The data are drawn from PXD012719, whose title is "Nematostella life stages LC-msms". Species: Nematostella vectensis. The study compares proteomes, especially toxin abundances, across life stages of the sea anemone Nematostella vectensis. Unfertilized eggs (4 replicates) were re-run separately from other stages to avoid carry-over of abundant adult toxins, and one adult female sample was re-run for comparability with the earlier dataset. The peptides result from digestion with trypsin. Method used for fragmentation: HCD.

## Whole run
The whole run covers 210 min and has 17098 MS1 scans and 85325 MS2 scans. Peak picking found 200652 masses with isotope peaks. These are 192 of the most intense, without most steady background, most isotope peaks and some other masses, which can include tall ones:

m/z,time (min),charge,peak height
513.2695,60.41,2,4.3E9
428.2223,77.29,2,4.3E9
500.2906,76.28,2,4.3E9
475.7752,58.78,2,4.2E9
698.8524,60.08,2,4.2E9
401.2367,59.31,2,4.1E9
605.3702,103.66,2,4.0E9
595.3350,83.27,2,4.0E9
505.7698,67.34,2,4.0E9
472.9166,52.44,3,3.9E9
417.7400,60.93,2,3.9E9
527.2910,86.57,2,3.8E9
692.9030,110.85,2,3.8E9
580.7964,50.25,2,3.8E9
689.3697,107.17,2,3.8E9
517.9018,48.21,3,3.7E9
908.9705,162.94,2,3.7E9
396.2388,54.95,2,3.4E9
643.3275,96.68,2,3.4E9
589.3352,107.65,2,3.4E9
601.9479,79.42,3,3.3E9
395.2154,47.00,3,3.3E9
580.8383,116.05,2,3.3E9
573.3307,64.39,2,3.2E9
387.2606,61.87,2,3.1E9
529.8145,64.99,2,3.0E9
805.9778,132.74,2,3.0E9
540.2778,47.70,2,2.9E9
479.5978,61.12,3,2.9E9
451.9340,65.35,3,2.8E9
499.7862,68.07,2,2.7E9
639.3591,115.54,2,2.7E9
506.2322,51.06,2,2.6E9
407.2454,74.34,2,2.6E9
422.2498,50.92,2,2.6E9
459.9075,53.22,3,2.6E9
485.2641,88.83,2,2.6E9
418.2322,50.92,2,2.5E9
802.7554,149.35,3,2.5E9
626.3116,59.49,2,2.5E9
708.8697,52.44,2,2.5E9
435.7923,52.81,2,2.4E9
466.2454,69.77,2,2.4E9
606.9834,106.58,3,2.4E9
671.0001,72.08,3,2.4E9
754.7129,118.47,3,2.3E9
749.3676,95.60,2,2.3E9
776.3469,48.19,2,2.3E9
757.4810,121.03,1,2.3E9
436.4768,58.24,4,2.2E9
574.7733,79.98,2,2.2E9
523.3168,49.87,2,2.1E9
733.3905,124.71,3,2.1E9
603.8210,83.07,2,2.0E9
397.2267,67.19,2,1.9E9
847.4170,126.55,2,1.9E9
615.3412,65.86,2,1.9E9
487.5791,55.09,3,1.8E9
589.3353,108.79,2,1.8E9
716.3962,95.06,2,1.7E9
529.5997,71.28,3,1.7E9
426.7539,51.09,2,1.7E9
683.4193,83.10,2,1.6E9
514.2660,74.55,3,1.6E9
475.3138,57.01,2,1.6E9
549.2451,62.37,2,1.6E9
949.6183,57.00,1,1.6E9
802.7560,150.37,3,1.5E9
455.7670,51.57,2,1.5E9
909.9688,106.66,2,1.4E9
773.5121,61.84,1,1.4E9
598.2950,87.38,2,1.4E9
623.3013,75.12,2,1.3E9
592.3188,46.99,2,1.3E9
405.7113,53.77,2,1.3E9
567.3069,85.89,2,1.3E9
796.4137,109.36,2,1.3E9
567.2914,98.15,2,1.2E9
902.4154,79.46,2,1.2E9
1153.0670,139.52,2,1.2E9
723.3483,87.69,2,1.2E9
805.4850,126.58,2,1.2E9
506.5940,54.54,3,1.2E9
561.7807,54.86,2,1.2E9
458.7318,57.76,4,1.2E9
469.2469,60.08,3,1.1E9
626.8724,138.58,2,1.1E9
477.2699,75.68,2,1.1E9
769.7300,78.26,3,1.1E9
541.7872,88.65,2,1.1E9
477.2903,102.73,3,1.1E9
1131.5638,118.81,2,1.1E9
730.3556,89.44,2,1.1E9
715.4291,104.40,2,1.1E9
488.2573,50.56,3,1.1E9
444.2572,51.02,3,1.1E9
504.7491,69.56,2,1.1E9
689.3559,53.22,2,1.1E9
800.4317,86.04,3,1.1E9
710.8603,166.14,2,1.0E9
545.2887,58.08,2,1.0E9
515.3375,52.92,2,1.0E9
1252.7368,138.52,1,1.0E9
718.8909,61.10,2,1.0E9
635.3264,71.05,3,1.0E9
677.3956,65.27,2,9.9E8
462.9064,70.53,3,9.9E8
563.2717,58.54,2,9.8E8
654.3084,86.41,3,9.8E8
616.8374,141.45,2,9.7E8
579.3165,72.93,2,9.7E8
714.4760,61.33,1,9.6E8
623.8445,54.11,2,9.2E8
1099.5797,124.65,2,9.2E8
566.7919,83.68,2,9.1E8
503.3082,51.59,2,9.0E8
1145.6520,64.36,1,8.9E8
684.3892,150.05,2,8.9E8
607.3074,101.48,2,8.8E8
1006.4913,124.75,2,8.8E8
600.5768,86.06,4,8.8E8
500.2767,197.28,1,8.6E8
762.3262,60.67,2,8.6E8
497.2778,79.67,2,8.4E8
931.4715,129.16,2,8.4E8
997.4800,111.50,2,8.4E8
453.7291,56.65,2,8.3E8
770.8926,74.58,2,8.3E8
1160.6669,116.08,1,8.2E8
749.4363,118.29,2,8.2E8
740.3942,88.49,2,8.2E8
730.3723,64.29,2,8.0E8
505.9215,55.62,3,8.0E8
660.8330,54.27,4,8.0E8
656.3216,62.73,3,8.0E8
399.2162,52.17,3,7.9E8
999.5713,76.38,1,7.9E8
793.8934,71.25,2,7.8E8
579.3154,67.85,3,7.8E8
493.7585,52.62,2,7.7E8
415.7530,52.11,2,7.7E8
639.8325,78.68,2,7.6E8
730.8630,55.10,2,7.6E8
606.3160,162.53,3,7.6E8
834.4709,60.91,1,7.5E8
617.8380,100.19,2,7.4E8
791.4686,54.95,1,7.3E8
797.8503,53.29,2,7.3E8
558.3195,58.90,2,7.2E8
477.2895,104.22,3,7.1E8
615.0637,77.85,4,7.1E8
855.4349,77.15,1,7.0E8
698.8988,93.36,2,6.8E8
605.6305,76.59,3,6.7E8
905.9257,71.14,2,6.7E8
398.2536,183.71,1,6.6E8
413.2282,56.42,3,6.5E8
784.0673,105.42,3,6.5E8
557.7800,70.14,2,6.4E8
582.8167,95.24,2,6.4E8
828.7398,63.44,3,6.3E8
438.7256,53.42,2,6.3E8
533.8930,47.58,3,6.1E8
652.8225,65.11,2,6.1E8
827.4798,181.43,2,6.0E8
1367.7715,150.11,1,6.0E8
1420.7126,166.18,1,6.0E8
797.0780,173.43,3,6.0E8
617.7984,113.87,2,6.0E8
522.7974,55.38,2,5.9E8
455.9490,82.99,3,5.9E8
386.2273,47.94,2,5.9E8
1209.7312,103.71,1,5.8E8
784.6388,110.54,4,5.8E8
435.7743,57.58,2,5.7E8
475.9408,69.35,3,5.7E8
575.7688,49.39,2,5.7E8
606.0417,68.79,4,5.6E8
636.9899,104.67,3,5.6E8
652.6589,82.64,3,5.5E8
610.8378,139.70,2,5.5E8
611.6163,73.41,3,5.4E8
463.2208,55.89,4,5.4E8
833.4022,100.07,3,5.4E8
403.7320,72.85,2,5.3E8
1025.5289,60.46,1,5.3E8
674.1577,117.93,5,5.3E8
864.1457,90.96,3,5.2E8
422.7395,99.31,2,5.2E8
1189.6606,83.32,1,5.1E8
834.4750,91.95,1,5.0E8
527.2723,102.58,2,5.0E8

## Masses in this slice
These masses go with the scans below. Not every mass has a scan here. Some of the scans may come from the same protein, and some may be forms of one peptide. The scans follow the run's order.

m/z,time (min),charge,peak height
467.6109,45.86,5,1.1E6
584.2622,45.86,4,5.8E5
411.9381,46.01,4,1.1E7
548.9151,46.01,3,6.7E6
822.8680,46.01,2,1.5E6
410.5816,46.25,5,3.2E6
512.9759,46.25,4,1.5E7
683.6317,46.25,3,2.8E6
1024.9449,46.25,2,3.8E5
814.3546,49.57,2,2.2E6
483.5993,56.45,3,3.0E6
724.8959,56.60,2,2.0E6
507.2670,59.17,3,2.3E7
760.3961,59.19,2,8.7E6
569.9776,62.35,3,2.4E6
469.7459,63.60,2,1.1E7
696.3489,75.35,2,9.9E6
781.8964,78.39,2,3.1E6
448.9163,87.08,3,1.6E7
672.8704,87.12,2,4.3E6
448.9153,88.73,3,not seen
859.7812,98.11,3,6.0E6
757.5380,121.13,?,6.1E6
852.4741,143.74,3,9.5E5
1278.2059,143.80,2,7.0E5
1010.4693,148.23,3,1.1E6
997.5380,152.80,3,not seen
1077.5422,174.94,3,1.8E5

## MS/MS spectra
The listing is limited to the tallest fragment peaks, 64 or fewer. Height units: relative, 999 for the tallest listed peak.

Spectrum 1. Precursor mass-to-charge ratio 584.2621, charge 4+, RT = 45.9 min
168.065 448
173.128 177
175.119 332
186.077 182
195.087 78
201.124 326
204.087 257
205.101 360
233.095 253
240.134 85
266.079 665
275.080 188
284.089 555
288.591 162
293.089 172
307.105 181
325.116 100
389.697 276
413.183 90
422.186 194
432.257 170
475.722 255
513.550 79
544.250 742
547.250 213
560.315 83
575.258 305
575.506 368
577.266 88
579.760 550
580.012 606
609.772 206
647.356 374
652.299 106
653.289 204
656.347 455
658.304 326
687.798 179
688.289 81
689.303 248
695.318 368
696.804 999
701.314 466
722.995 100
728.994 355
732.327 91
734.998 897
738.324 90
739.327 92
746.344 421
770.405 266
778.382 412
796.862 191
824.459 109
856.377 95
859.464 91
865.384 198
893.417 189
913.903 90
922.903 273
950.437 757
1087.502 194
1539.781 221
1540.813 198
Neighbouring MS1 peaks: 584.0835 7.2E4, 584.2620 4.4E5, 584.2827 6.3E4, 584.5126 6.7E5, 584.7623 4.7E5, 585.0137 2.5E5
First choice: MTEKDHTVSSMHGDMSQKER, 99%
Source protein: RNA helicase (NEMVEDRAFT_v1g236625, A7RTJ5)
Peak assignments: 175.119 = y1; 432.257 = y3; 560.315 = y4; 778.382 = y6; 389.697 = y6 2+; 893.417 = y7; 950.437 = y8; 475.722 = y8 2+; 1087.502 = y9; 544.250 = y9 2+; 609.772 = y10 2+; 653.289 = y11 2+; 696.804 = y12 2+; 746.344 = y13 2+; 796.862 = y14 2+; 865.384 = y15 2+; 577.266 = y15 3+; 922.903 = y16 2+; 658.304 = y17 3+; 701.314 = y18 3+; 734.998 = y19 3+; 233.095 = b2; 422.186 = b7 2+; 687.798 = y12-H2O 2+; 688.289 = y12-NH3 2+; 856.377 = y15-H2O 2+; 913.903 = y16-H2O 2+; 413.183 = b7-H2O 2+; 205.101 = a2; 579.760 = p-H2O 4+; 580.012 = p-NH3 4+; 173.128 = TV-CO internal; 195.087 = HG internal; 201.124 = TV internal

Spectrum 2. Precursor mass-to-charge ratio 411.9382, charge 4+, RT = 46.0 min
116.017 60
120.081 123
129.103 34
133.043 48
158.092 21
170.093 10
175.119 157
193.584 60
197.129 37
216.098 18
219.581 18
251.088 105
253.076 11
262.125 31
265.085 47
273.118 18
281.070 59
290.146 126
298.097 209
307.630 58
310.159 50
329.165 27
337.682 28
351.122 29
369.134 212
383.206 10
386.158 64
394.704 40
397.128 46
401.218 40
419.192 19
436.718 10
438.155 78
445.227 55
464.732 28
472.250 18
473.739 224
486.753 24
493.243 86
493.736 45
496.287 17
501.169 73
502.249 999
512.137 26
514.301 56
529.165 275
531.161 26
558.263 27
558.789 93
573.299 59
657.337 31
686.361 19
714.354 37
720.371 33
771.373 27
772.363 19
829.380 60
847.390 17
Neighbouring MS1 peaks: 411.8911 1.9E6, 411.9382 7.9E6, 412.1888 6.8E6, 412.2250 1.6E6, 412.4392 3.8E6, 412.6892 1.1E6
First choice: C[Carbamidomethyl]HAC[Carbamidomethyl]IGGTNVREDR, 99%
Source protein: RNA helicase (NEMVEDRAFT_v1g236625, A7RTJ5)
Peak assignments: 175.119 = y1; 290.146 = y2; 419.192 = y3; 337.682 = y5 2+; 394.704 = y6 2+; 445.227 = y7 2+; 473.739 = y8 2+; 502.249 = y9 2+; 558.789 = y10 2+; 298.097 = b2; 369.134 = b3; 529.165 = b4; 265.085 = b4 2+; 158.092 = y1-NH3; 273.118 = y2-NH3; 558.263 = y4-NH3; 657.337 = y5-NH3; 771.373 = y6-NH3; 436.718 = y7-NH3 2+; 464.732 = y8-H2O 2+; 493.243 = y9-H2O 2+; 493.736 = y9-NH3 2+; 351.122 = b3-H2O; 133.043 = a1; 501.169 = a4; 216.098 = TN internal

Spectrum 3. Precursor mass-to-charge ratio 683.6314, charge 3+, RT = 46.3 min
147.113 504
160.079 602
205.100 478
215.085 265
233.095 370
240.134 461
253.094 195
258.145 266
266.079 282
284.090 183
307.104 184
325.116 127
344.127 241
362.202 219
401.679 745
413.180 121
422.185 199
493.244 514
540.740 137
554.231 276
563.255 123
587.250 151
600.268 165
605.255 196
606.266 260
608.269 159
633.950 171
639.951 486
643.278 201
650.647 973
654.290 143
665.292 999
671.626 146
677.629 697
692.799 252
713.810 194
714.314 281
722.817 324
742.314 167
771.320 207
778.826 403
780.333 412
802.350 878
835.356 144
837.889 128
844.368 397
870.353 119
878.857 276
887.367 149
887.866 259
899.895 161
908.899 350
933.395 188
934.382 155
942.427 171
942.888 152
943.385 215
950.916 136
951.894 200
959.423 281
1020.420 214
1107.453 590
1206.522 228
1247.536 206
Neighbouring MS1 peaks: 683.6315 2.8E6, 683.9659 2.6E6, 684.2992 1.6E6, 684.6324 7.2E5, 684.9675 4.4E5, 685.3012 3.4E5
Against scan 1, this peptide measures about 285.15 Da lighter. Shared peaks include that scan's b2 and b7 2+. Shifted by that mass: scan 1's y3 to 147.113 (y1 here), y6 to 493.244 (y4 here), y7 to 608.269 (y5 here), y8 to 665.292 (y6 here), y9 to 802.350 (y7 here).
First choice: MTEKDHTVSSMHGDMSQK, 99%
Source protein: RNA helicase (NEMVEDRAFT_v1g236625, A7RTJ5)
Peak assignments: 147.113 = y1; 362.202 = y3; 493.244 = y4; 608.269 = y5; 665.292 = y6; 802.350 = y7; 401.679 = y7 2+; 933.395 = y8; 1020.420 = y9; 1107.453 = y10; 554.231 = y10 2+; 1206.522 = y11; 654.290 = y12 2+; 722.817 = y13 2+; 780.333 = y14 2+; 563.255 = y15 3+; 908.899 = y16 2+; 606.266 = y16 3+; 959.423 = y17 2+; 639.951 = y17 3+; 233.095 = b2; 605.255 = b5; 742.314 = b6; 422.185 = b7 2+; 942.427 = b8; 1247.536 = b11; 692.799 = b12 2+; 778.826 = b14 2+; 887.866 = b16 2+; 951.894 = b17 2+; 258.145 = y2-NH3; 713.810 = y13-H2O 2+; 771.320 = y14-H2O 2+; 899.895 = y16-H2O 2+; 950.916 = y17-NH3 2+; 215.085 = b2-H2O; 344.127 = b3-H2O; 587.250 = b5-H2O; 413.180 = b7-H2O 2+; 878.857 = b16-H2O 2+; 942.888 = b17-H2O 2+; 943.385 = b17-NH3 2+; 205.100 = a2; 677.629 = p-H2O 3+; 253.094 = DH internal; 714.314 = y13-H2O 2+ isotope

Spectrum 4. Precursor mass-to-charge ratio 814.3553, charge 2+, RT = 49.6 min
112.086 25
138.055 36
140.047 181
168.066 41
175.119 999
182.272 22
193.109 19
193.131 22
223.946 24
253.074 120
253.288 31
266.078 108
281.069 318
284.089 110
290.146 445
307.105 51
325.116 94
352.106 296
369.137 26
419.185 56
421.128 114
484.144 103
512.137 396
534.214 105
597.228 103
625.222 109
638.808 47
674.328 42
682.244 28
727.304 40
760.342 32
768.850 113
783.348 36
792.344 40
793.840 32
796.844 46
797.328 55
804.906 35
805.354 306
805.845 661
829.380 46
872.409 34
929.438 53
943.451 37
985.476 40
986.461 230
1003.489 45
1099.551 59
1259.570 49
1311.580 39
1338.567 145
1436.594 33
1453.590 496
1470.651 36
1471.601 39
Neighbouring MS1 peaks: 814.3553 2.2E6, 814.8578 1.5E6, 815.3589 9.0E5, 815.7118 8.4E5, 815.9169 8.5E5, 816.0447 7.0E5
Against scan 2, this peptide measures about 17.03 Da lighter. The peaks in common include scan 2's y1, y2 and y3. Shifted by that mass: that scan's b2 to 281.069, b3 to 352.106, b4 to 512.137.
First choice: C[Pyro-carbamidomethyl]HAC[Carbamidomethyl]IGGTNVREDR, 75%
Source protein: RNA helicase (NEMVEDRAFT_v1g236625, A7RTJ5), if the peptide is right
Peak assignments: 175.119 = y1; 290.146 = y2; 419.185 = y3; 1003.489 = y9; 638.808 = y11 2+; 674.328 = y12 2+; 281.069 = b2; 352.106 = b3; 512.137 = b4; 625.222 = b5; 682.244 = b6; 1338.567 = b12; 1453.590 = b13; 727.304 = b13 2+; 872.409 = y7-NH3; 929.438 = y8-NH3; 985.476 = y9-H2O; 986.461 = y9-NH3; 1099.551 = y10-NH3; 1259.570 = y11-NH3; 253.074 = a2; 484.144 = a4; 597.228 = a5; 805.354 = p-H2O 2+; 805.845 = p-NH3 2+; 369.137 = HAC[Carbamidomethyl] internal; 112.086 = Imm-R-NH3

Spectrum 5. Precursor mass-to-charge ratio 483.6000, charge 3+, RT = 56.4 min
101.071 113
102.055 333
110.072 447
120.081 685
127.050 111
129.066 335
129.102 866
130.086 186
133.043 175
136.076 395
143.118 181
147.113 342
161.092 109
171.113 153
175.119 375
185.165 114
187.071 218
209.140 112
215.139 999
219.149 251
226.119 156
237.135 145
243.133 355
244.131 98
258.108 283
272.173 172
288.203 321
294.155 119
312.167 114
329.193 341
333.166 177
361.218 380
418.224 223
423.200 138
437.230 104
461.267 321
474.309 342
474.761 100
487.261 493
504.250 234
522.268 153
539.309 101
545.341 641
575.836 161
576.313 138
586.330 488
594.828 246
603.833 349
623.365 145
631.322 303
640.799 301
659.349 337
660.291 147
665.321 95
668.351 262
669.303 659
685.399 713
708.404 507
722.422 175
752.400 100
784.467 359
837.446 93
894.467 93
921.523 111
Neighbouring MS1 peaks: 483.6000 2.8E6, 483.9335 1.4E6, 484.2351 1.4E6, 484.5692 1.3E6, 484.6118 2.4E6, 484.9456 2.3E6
First choice: LEEGVHVVVGTPGR, 99%
Source protein: RNA helicase (NEMVEDRAFT_v1g236625, A7RTJ5)
Peak assignments: 175.119 = y1; 329.193 = y3; 487.261 = y5; 586.330 = y6; 685.399 = y7; 784.467 = y8; 921.523 = y9; 461.267 = y9 2+; 539.309 = y11 2+; 603.833 = y12 2+; 668.351 = y13 2+; 243.133 = b2; 665.321 = b6; 333.166 = b6 2+; 312.167 = y3-NH3; 594.828 = y12-H2O 2+; 659.349 = y13-H2O 2+; 215.139 = a2; 294.155 = GVH internal; 423.200 = EGVH internal; 102.055 = Imm-E; 110.072 = Imm-H

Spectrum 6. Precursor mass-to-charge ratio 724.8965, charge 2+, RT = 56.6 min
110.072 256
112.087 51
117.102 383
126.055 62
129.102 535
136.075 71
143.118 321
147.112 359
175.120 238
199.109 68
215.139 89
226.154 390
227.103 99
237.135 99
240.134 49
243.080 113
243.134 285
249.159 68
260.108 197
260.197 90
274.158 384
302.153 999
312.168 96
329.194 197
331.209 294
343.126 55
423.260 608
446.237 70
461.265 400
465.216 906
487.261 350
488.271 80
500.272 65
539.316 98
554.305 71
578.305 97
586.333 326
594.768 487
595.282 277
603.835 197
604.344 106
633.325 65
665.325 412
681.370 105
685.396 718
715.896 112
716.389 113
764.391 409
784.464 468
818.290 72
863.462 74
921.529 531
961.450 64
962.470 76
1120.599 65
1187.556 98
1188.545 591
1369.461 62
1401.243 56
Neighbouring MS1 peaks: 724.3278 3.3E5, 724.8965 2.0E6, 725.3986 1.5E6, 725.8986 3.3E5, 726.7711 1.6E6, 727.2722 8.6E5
The same neutral mass as scan 5, in a different charge state and at about the same time. Shared peaks include scan 5's y5, y6, y7, y8, y9, y9 2+, y11 2+ and y12 2+.
First choice: LEEGVHVVVGTPGR, 99%
Source protein: RNA helicase (NEMVEDRAFT_v1g236625, A7RTJ5)
Peak assignments: 175.120 = y1; 329.194 = y3; 487.261 = y5; 586.333 = y6; 685.396 = y7; 784.464 = y8; 921.529 = y9; 461.265 = y9 2+; 539.316 = y11 2+; 603.835 = y12 2+; 243.134 = b2; 665.325 = b6; 764.391 = b7; 863.462 = b8; 1120.599 = b11; 312.168 = y3-NH3; 215.139 = a2; 715.896 = p-H2O 2+; 716.389 = p-NH3 2+; 110.072 = Imm-H; 112.087 = Imm-R-NH3

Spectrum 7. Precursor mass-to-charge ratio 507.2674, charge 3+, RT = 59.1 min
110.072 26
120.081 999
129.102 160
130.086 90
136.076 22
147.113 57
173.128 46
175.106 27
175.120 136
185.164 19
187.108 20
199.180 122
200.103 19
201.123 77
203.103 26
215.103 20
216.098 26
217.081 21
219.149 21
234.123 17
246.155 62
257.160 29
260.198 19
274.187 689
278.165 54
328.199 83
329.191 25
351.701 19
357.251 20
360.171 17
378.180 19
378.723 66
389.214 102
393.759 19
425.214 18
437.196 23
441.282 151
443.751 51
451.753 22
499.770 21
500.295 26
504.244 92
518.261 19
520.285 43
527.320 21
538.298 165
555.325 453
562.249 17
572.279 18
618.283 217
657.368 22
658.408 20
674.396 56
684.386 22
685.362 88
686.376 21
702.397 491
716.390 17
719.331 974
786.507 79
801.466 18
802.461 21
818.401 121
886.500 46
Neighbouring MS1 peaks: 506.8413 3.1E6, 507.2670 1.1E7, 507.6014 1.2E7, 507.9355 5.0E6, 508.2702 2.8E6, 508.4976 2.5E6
First choice: KGAAINFVTNDDVR, 99%
Source protein: RNA helicase (NEMVEDRAFT_v1g236625, A7RTJ5)
Peak assignments: 175.120 = y1; 274.187 = y2; 389.214 = y3; 504.244 = y4; 618.283 = y5; 719.331 = y6; 360.171 = y6 2+; 818.401 = y7; 257.160 = b3; 328.199 = b4; 441.282 = b5; 555.325 = b6; 278.165 = b6 2+; 702.397 = b7; 351.701 = b7 2+; 801.466 = b8; 451.753 = b9 2+; 120.081 = b3-H2O 2+; 538.298 = b6-NH3; 684.386 = b7-H2O; 685.362 = b7-NH3; 499.770 = b10-H2O 2+; 674.396 = a7; 173.128 = VT-CO internal; 187.108 = DV-CO internal; 200.103 = GAA internal; 201.123 = VT internal; 215.103 = DV internal; 216.098 = TN internal

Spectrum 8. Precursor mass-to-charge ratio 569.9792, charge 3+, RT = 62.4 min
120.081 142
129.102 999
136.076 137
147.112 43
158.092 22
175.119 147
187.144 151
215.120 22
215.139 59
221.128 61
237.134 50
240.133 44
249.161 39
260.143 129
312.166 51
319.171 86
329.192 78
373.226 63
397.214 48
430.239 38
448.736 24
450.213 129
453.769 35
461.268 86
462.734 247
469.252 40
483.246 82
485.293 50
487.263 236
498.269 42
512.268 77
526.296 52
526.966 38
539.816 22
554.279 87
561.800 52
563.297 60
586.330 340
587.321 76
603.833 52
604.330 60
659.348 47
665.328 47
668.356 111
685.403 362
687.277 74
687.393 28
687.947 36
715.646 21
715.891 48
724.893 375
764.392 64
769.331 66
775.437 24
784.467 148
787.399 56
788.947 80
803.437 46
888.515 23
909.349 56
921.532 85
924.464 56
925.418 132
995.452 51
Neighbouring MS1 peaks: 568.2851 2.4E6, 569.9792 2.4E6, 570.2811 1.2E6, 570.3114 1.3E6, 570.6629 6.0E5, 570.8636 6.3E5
Relative to scan 6, the neutral mass is about 259.14 Da heavier. Shared peaks include scan 6's y3, y5, y6, y7, y8, y9, y9 2+ and y12 2+. Shifted by that mass: that scan's b6 to 924.464 (b8 here).
First choice: MKLEEGVHVVVGTPGR, 99%
Source protein: RNA helicase (NEMVEDRAFT_v1g236625, A7RTJ5)
Peak assignments: 175.119 = y1; 329.192 = y3; 430.239 = y4; 487.263 = y5; 586.330 = y6; 685.403 = y7; 784.467 = y8; 921.532 = y9; 461.268 = y9 2+; 603.833 = y12 2+; 668.356 = y13 2+; 724.893 = y14 2+; 788.947 = y15 2+; 526.296 = y15 3+; 260.143 = b2; 373.226 = b3; 787.399 = b7; 924.464 = b8; 462.734 = b8 2+; 512.268 = b9 2+; 561.800 = b10 2+; 158.092 = y1-NH3; 312.166 = y3-NH3; 469.252 = y5-H2O; 659.348 = y13-H2O 2+; 715.891 = y14-H2O 2+; 237.134 = VH internal; 604.330 = y12 2+ isotope

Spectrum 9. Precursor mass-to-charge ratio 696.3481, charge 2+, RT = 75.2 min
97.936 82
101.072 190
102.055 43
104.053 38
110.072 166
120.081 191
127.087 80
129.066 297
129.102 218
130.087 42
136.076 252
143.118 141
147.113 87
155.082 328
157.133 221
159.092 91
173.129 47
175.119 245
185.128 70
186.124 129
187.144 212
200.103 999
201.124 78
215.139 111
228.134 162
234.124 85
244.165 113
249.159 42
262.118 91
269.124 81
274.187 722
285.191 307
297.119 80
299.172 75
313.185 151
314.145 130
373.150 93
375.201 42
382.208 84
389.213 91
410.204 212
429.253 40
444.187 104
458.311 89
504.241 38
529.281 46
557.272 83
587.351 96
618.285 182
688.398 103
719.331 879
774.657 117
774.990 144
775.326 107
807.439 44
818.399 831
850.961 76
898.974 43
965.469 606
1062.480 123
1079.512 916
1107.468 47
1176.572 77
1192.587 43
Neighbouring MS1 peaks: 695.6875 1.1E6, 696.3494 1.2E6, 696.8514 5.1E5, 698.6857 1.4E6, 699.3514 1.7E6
Against scan 7, this peptide measures about 128.10 Da lighter. The peaks in common include that scan's y1, y2, y3, y4, y5, y6 and y7. Shifted by that mass: scan 7's b3 to 129.066 (b2 here), b4 to 200.103 (b3 here), b5 to 313.185 (b4 here).
First choice: GAAINFVTNDDVR, 99%
Source protein: RNA helicase (NEMVEDRAFT_v1g236625, A7RTJ5)
Peak assignments: 175.119 = y1; 274.187 = y2; 389.213 = y3; 504.241 = y4; 618.285 = y5; 719.331 = y6; 818.399 = y7; 965.469 = y8; 1079.512 = y9; 1192.587 = y10; 129.066 = b2; 200.103 = b3; 313.185 = b4; 1062.480 = y9-NH3; 410.204 = b5-NH3; 557.272 = b6-NH3; 101.072 = a2; 285.191 = a4; 157.133 = AI-CO internal; 173.129 = VT-CO internal; 185.128 = AI internal; 201.124 = VT internal; 228.134 = IN internal; 234.124 = NF-CO internal; 262.118 = NF internal; 299.172 = AIN internal; 375.201 = INF internal; 120.081 = Imm-F

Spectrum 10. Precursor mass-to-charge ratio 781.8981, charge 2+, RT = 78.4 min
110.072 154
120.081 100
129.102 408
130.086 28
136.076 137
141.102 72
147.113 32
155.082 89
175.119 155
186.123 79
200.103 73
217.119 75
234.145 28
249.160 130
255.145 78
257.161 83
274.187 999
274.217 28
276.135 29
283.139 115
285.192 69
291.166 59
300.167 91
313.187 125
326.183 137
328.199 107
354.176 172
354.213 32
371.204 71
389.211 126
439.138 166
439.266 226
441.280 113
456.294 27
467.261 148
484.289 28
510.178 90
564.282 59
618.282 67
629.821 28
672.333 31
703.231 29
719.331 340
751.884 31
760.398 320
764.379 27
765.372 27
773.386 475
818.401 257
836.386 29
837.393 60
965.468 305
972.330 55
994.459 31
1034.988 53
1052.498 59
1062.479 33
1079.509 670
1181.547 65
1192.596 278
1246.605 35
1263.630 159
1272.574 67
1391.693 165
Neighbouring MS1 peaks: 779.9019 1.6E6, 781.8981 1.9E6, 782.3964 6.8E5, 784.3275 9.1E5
Compared with scan 7, this peptide measures about 43.00 Da heavier. The peaks in common include scan 7's y1, y2, y3, y5, y6 and y7. Shifted by that mass: scan 7's b3 to 300.167, b4 to 371.204, b5 to 484.289.
First choice: [Carbamyl]-KGAAINFVTNDDVR, 90%
Source protein: RNA helicase (NEMVEDRAFT_v1g236625, A7RTJ5)
Peak assignments: 175.119 = y1; 274.187 = y2; 389.211 = y3; 618.282 = y5; 719.331 = y6; 818.401 = y7; 965.468 = y8; 1079.509 = y9; 1192.596 = y10; 1263.630 = y11; 1391.693 = y13; 300.167 = b3; 371.204 = b4; 484.289 = b5; 257.161 = y2-NH3; 1062.479 = y9-NH3; 1246.605 = y11-NH3; 283.139 = b3-NH3; 354.176 = b4-NH3; 467.261 = b5-NH3; 1272.574 = b12-NH3; 456.294 = a5; 773.386 = p-NH3 2+; 200.103 = GAA internal; 313.187 = GAAI internal; 120.081 = Imm-F

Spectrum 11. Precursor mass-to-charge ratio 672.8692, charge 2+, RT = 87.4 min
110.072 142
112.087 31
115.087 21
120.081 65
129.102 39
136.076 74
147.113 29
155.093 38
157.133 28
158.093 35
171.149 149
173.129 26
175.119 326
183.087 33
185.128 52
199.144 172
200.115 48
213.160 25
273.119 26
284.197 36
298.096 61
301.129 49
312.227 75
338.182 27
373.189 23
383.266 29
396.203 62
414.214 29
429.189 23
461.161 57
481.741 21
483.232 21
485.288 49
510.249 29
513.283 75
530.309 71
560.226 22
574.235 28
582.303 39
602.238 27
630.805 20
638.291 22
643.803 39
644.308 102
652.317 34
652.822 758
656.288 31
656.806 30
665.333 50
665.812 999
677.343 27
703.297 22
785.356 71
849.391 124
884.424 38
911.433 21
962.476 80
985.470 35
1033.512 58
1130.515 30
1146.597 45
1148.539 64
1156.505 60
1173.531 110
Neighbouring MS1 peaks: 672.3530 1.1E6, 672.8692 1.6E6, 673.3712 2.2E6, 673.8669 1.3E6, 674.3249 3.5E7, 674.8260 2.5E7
First choice: VVLALGDYMHVK, 99%
Source protein: RNA helicase (NEMVEDRAFT_v1g236625, A7RTJ5)
Peak assignments: 147.113 = y1; 677.343 = y5; 849.391 = y7; 962.476 = y8; 481.741 = y8 2+; 1033.512 = y9; 1146.597 = y10; 199.144 = b2; 312.227 = b3; 383.266 = b4; 129.102 = y1-H2O; 171.149 = a2; 284.197 = VLA internal; 110.072 = Imm-H; 136.076 = Imm-Y

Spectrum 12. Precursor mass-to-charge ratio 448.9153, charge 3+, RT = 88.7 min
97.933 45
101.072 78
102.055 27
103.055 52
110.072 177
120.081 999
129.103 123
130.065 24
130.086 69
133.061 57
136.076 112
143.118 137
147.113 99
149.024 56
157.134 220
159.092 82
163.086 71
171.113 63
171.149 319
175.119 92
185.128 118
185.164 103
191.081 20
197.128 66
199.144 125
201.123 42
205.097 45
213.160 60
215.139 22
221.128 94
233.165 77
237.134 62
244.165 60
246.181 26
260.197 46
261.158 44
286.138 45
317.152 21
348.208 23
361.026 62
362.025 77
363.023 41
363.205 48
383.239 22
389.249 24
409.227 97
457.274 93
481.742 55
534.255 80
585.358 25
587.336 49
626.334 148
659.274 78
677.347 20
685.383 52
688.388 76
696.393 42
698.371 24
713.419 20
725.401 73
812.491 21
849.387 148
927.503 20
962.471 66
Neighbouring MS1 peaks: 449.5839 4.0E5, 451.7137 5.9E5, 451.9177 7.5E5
The same neutral mass as scan 11, at another charge. Recurring here: scan 11's b2, y1, y5, y7, y8 and y8 2+.
First choice: VVLALGDYMHVK, 99%
Source protein: RNA helicase (NEMVEDRAFT_v1g236625, A7RTJ5)
Peak assignments: 147.113 = y1; 246.181 = y2; 383.239 = y3; 677.347 = y5; 849.387 = y7; 962.471 = y8; 481.742 = y8 2+; 199.144 = b2; 129.103 = y1-H2O; 130.086 = y1-NH3; 171.149 = a2; 286.138 = LGD internal; 110.072 = Imm-H; 136.076 = Imm-Y

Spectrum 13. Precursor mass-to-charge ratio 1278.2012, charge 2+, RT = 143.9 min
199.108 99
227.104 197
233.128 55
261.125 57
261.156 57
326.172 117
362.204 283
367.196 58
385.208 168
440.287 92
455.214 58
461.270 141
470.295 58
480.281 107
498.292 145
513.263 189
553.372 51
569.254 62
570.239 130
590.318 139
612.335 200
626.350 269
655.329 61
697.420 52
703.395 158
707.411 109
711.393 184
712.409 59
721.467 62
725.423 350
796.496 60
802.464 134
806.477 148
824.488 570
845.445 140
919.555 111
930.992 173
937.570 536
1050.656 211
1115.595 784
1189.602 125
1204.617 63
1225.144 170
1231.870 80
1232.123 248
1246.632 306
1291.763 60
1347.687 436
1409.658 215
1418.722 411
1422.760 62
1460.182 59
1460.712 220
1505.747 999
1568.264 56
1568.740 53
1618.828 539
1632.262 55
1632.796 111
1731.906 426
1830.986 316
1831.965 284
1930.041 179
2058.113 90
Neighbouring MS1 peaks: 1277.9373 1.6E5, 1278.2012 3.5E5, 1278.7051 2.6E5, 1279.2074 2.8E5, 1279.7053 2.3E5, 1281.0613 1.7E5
First choice: LPTSVQVVLLSATMPTDVLEVTNK, 99%
Source protein: RNA helicase (NEMVEDRAFT_v1g236625, A7RTJ5)
Peak assignments: 261.156 = y2; 362.204 = y3; 461.270 = y4; 590.318 = y5; 703.395 = y6; 802.464 = y7; 1115.595 = y10; 1246.632 = y11; 1347.687 = y12; 1418.722 = y13; 1505.747 = y14; 1618.828 = y15; 1731.906 = y16; 1830.986 = y17; 1930.041 = y18; 2058.113 = y19; 498.292 = b5; 626.350 = b6; 725.423 = b7; 824.488 = b8; 937.570 = b9; 1050.656 = b10; 480.281 = b5-H2O; 707.411 = b7-H2O; 806.477 = b8-H2O; 919.555 = b9-H2O; 1291.763 = b13-H2O; 470.295 = a5; 697.420 = a7; 796.496 = a8; 199.108 = PT internal; 385.208 = PTSV internal; 440.287 = QVVL internal; 513.263 = PTSVQ internal; 612.335 = PTSVQV internal; 655.329 = PTDVLE internal

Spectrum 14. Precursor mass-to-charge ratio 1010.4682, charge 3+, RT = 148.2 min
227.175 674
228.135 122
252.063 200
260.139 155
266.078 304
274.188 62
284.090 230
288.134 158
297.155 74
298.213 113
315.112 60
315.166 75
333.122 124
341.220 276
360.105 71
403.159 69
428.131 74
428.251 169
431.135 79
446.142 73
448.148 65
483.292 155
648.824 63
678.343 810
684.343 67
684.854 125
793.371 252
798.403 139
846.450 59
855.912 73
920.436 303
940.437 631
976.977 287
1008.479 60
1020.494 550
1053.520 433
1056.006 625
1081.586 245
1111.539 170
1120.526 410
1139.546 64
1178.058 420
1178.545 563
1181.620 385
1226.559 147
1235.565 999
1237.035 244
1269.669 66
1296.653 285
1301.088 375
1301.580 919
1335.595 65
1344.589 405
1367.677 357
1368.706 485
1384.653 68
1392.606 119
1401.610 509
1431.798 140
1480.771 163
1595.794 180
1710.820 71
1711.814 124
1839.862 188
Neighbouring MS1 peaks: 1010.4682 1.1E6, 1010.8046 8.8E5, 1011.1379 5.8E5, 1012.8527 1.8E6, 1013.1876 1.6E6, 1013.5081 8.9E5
First choice: LLNSMDDEASIEDDIADKIFDC[Carbamidomethyl]MLVR at M+1, 99%
Source protein: Condensin complex subunit 3 (NEMVEDRAFT_v1g81219, A7RH24)
Peak assignments: 274.188 = y2; 678.343 = y5; 793.371 = y6; 940.437 = y7; 1053.520 = y8; 1181.620 = y9; 1296.653 = y10; 648.824 = y10 2+; 1367.677 = y11; 684.343 = y11 2+; 1480.771 = y12; 1595.794 = y13; 798.403 = y13 2+; 1710.820 = y14; 855.912 = y14 2+; 1839.862 = y15; 920.436 = y15 2+; 976.977 = y16 2+; 1020.494 = y17 2+; 1056.006 = y18 2+; 1120.526 = y19 2+; 1178.058 = y20 2+; 1235.565 = y21 2+; 1301.088 = y22 2+; 1344.589 = y23 2+; 1401.610 = y24 2+; 227.175 = b2; 341.220 = b3; 428.251 = b4; 1111.539 = y19-H2O 2+; 1226.559 = y21-H2O 2+; 1335.595 = y23-H2O 2+; 1392.606 = y24-H2O 2+; 228.135 = LN internal; 297.155 = LNS-H2O internal; 315.112 = NSM-H2O internal; 315.166 = LNS internal; 333.122 = NSM internal; 360.105 = DDE internal; 448.148 = NSMD internal; 1301.580 = y22 2+ isotope; 1711.814 = y14 isotope

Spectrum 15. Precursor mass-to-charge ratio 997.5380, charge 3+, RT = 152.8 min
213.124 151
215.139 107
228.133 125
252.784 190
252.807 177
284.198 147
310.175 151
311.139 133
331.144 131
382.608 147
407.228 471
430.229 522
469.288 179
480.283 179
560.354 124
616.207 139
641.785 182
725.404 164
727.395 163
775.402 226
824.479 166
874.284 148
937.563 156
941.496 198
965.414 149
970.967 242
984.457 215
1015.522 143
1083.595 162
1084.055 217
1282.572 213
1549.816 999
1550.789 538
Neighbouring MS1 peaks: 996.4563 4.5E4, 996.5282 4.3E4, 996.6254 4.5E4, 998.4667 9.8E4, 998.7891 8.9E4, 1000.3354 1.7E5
First choice: LPTSVQVVLLSATMPTDVLEVTN[Deamidated]KFMR, 45%
Source protein: RNA helicase (NEMVEDRAFT_v1g236625, A7RTJ5), if the peptide is right
Peak assignments: 970.967 = y17 2+; 1084.055 = y19 2+; 824.479 = b8; 937.563 = b9

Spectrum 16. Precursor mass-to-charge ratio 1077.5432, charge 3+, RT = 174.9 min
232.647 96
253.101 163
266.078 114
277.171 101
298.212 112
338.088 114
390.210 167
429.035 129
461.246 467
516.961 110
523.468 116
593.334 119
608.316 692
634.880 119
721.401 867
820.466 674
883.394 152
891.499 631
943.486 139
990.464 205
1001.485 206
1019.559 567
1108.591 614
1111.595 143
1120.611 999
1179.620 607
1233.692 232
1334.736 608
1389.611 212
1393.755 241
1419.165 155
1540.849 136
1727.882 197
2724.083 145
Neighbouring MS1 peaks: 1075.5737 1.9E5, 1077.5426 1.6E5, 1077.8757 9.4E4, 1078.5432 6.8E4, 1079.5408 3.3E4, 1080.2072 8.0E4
First choice: EDWKLDTLC[Carbamidomethyl]DLYETLTITQAVIFANTR at M+1, 90%
Source protein: RNA helicase (NEMVEDRAFT_v1g236625, A7RTJ5)
Peak assignments: 390.210 = y3; 461.246 = y4; 608.316 = y5; 721.401 = y6; 820.466 = y7; 891.499 = y8; 1019.559 = y9; 1120.611 = y10; 1233.692 = y11; 1334.736 = y12; 1001.485 = b8; 1389.611 = b11; 883.394 = b14-NH3 2+; 990.464 = b16-NH3 2+

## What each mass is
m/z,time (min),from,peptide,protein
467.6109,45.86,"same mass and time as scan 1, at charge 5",MTEKDHTVSSMHGDMSQKER,RNA helicase (A7RTJ5)
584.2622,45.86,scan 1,MTEKDHTVSSMHGDMSQKER,RNA helicase (A7RTJ5)
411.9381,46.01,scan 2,C[Carbamidomethyl]HAC[Carbamidomethyl]IGGTNVREDR,RNA helicase (A7RTJ5)
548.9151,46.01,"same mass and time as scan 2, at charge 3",C[Carbamidomethyl]HAC[Carbamidomethyl]IGGTNVREDR,RNA helicase (A7RTJ5)
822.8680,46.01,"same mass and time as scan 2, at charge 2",C[Carbamidomethyl]HAC[Carbamidomethyl]IGGTNVREDR,RNA helicase (A7RTJ5)
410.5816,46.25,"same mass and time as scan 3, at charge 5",MTEKDHTVSSMHGDMSQK,RNA helicase (A7RTJ5)
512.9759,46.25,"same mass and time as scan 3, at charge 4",MTEKDHTVSSMHGDMSQK,RNA helicase (A7RTJ5)
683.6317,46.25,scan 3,MTEKDHTVSSMHGDMSQK,RNA helicase (A7RTJ5)
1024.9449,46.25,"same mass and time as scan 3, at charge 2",MTEKDHTVSSMHGDMSQK,RNA helicase (A7RTJ5)
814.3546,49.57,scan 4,C[Pyro-carbamidomethyl]HAC[Carbamidomethyl]IGGTNVREDR (uncertain),"RNA helicase (A7RTJ5), if the peptide is right"
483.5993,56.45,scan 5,LEEGVHVVVGTPGR,RNA helicase (A7RTJ5)
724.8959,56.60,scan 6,LEEGVHVVVGTPGR,RNA helicase (A7RTJ5)
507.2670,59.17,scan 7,KGAAINFVTNDDVR,RNA helicase (A7RTJ5)
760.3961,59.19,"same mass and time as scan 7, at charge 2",KGAAINFVTNDDVR,RNA helicase (A7RTJ5)
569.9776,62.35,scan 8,MKLEEGVHVVVGTPGR,RNA helicase (A7RTJ5)
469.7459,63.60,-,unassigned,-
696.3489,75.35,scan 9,GAAINFVTNDDVR,RNA helicase (A7RTJ5)
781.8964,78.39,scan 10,[Carbamyl]-KGAAINFVTNDDVR,RNA helicase (A7RTJ5)
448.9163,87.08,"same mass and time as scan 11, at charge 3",VVLALGDYMHVK,RNA helicase (A7RTJ5)
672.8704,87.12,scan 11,VVLALGDYMHVK,RNA helicase (A7RTJ5)
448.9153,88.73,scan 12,VVLALGDYMHVK,RNA helicase (A7RTJ5)
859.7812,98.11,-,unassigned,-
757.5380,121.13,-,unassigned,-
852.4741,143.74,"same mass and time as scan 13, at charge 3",LPTSVQVVLLSATMPTDVLEVTNK,RNA helicase (A7RTJ5)
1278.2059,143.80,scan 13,LPTSVQVVLLSATMPTDVLEVTNK,RNA helicase (A7RTJ5)
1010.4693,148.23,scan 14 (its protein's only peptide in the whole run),LLNSMDDEASIEDDIADKIFDC[Carbamidomethyl]MLVR at M+1,Condensin complex subunit 3 (A7RH24) (rests on one peptide)
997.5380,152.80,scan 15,LPTSVQVVLLSATMPTDVLEVTN[Deamidated]KFMR (only a guess),"RNA helicase (A7RTJ5), if the peptide is right"
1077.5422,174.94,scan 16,EDWKLDTLC[Carbamidomethyl]DLYETLTITQAVIFANTR at M+1,RNA helicase (A7RTJ5)

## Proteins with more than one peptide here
- Scans 1, 2, 3, 5, 6, 7, 8, 9, 10, 11, 12, 13 and 16: 10 peptides of RNA helicase (NEMVEDRAFT_v1g236625, A7RTJ5). These scans cover residues 126-167, 209-232, 262-288, 298-317 and 375-388 of its 412 residues. Scans 4 and 15 may belong here too.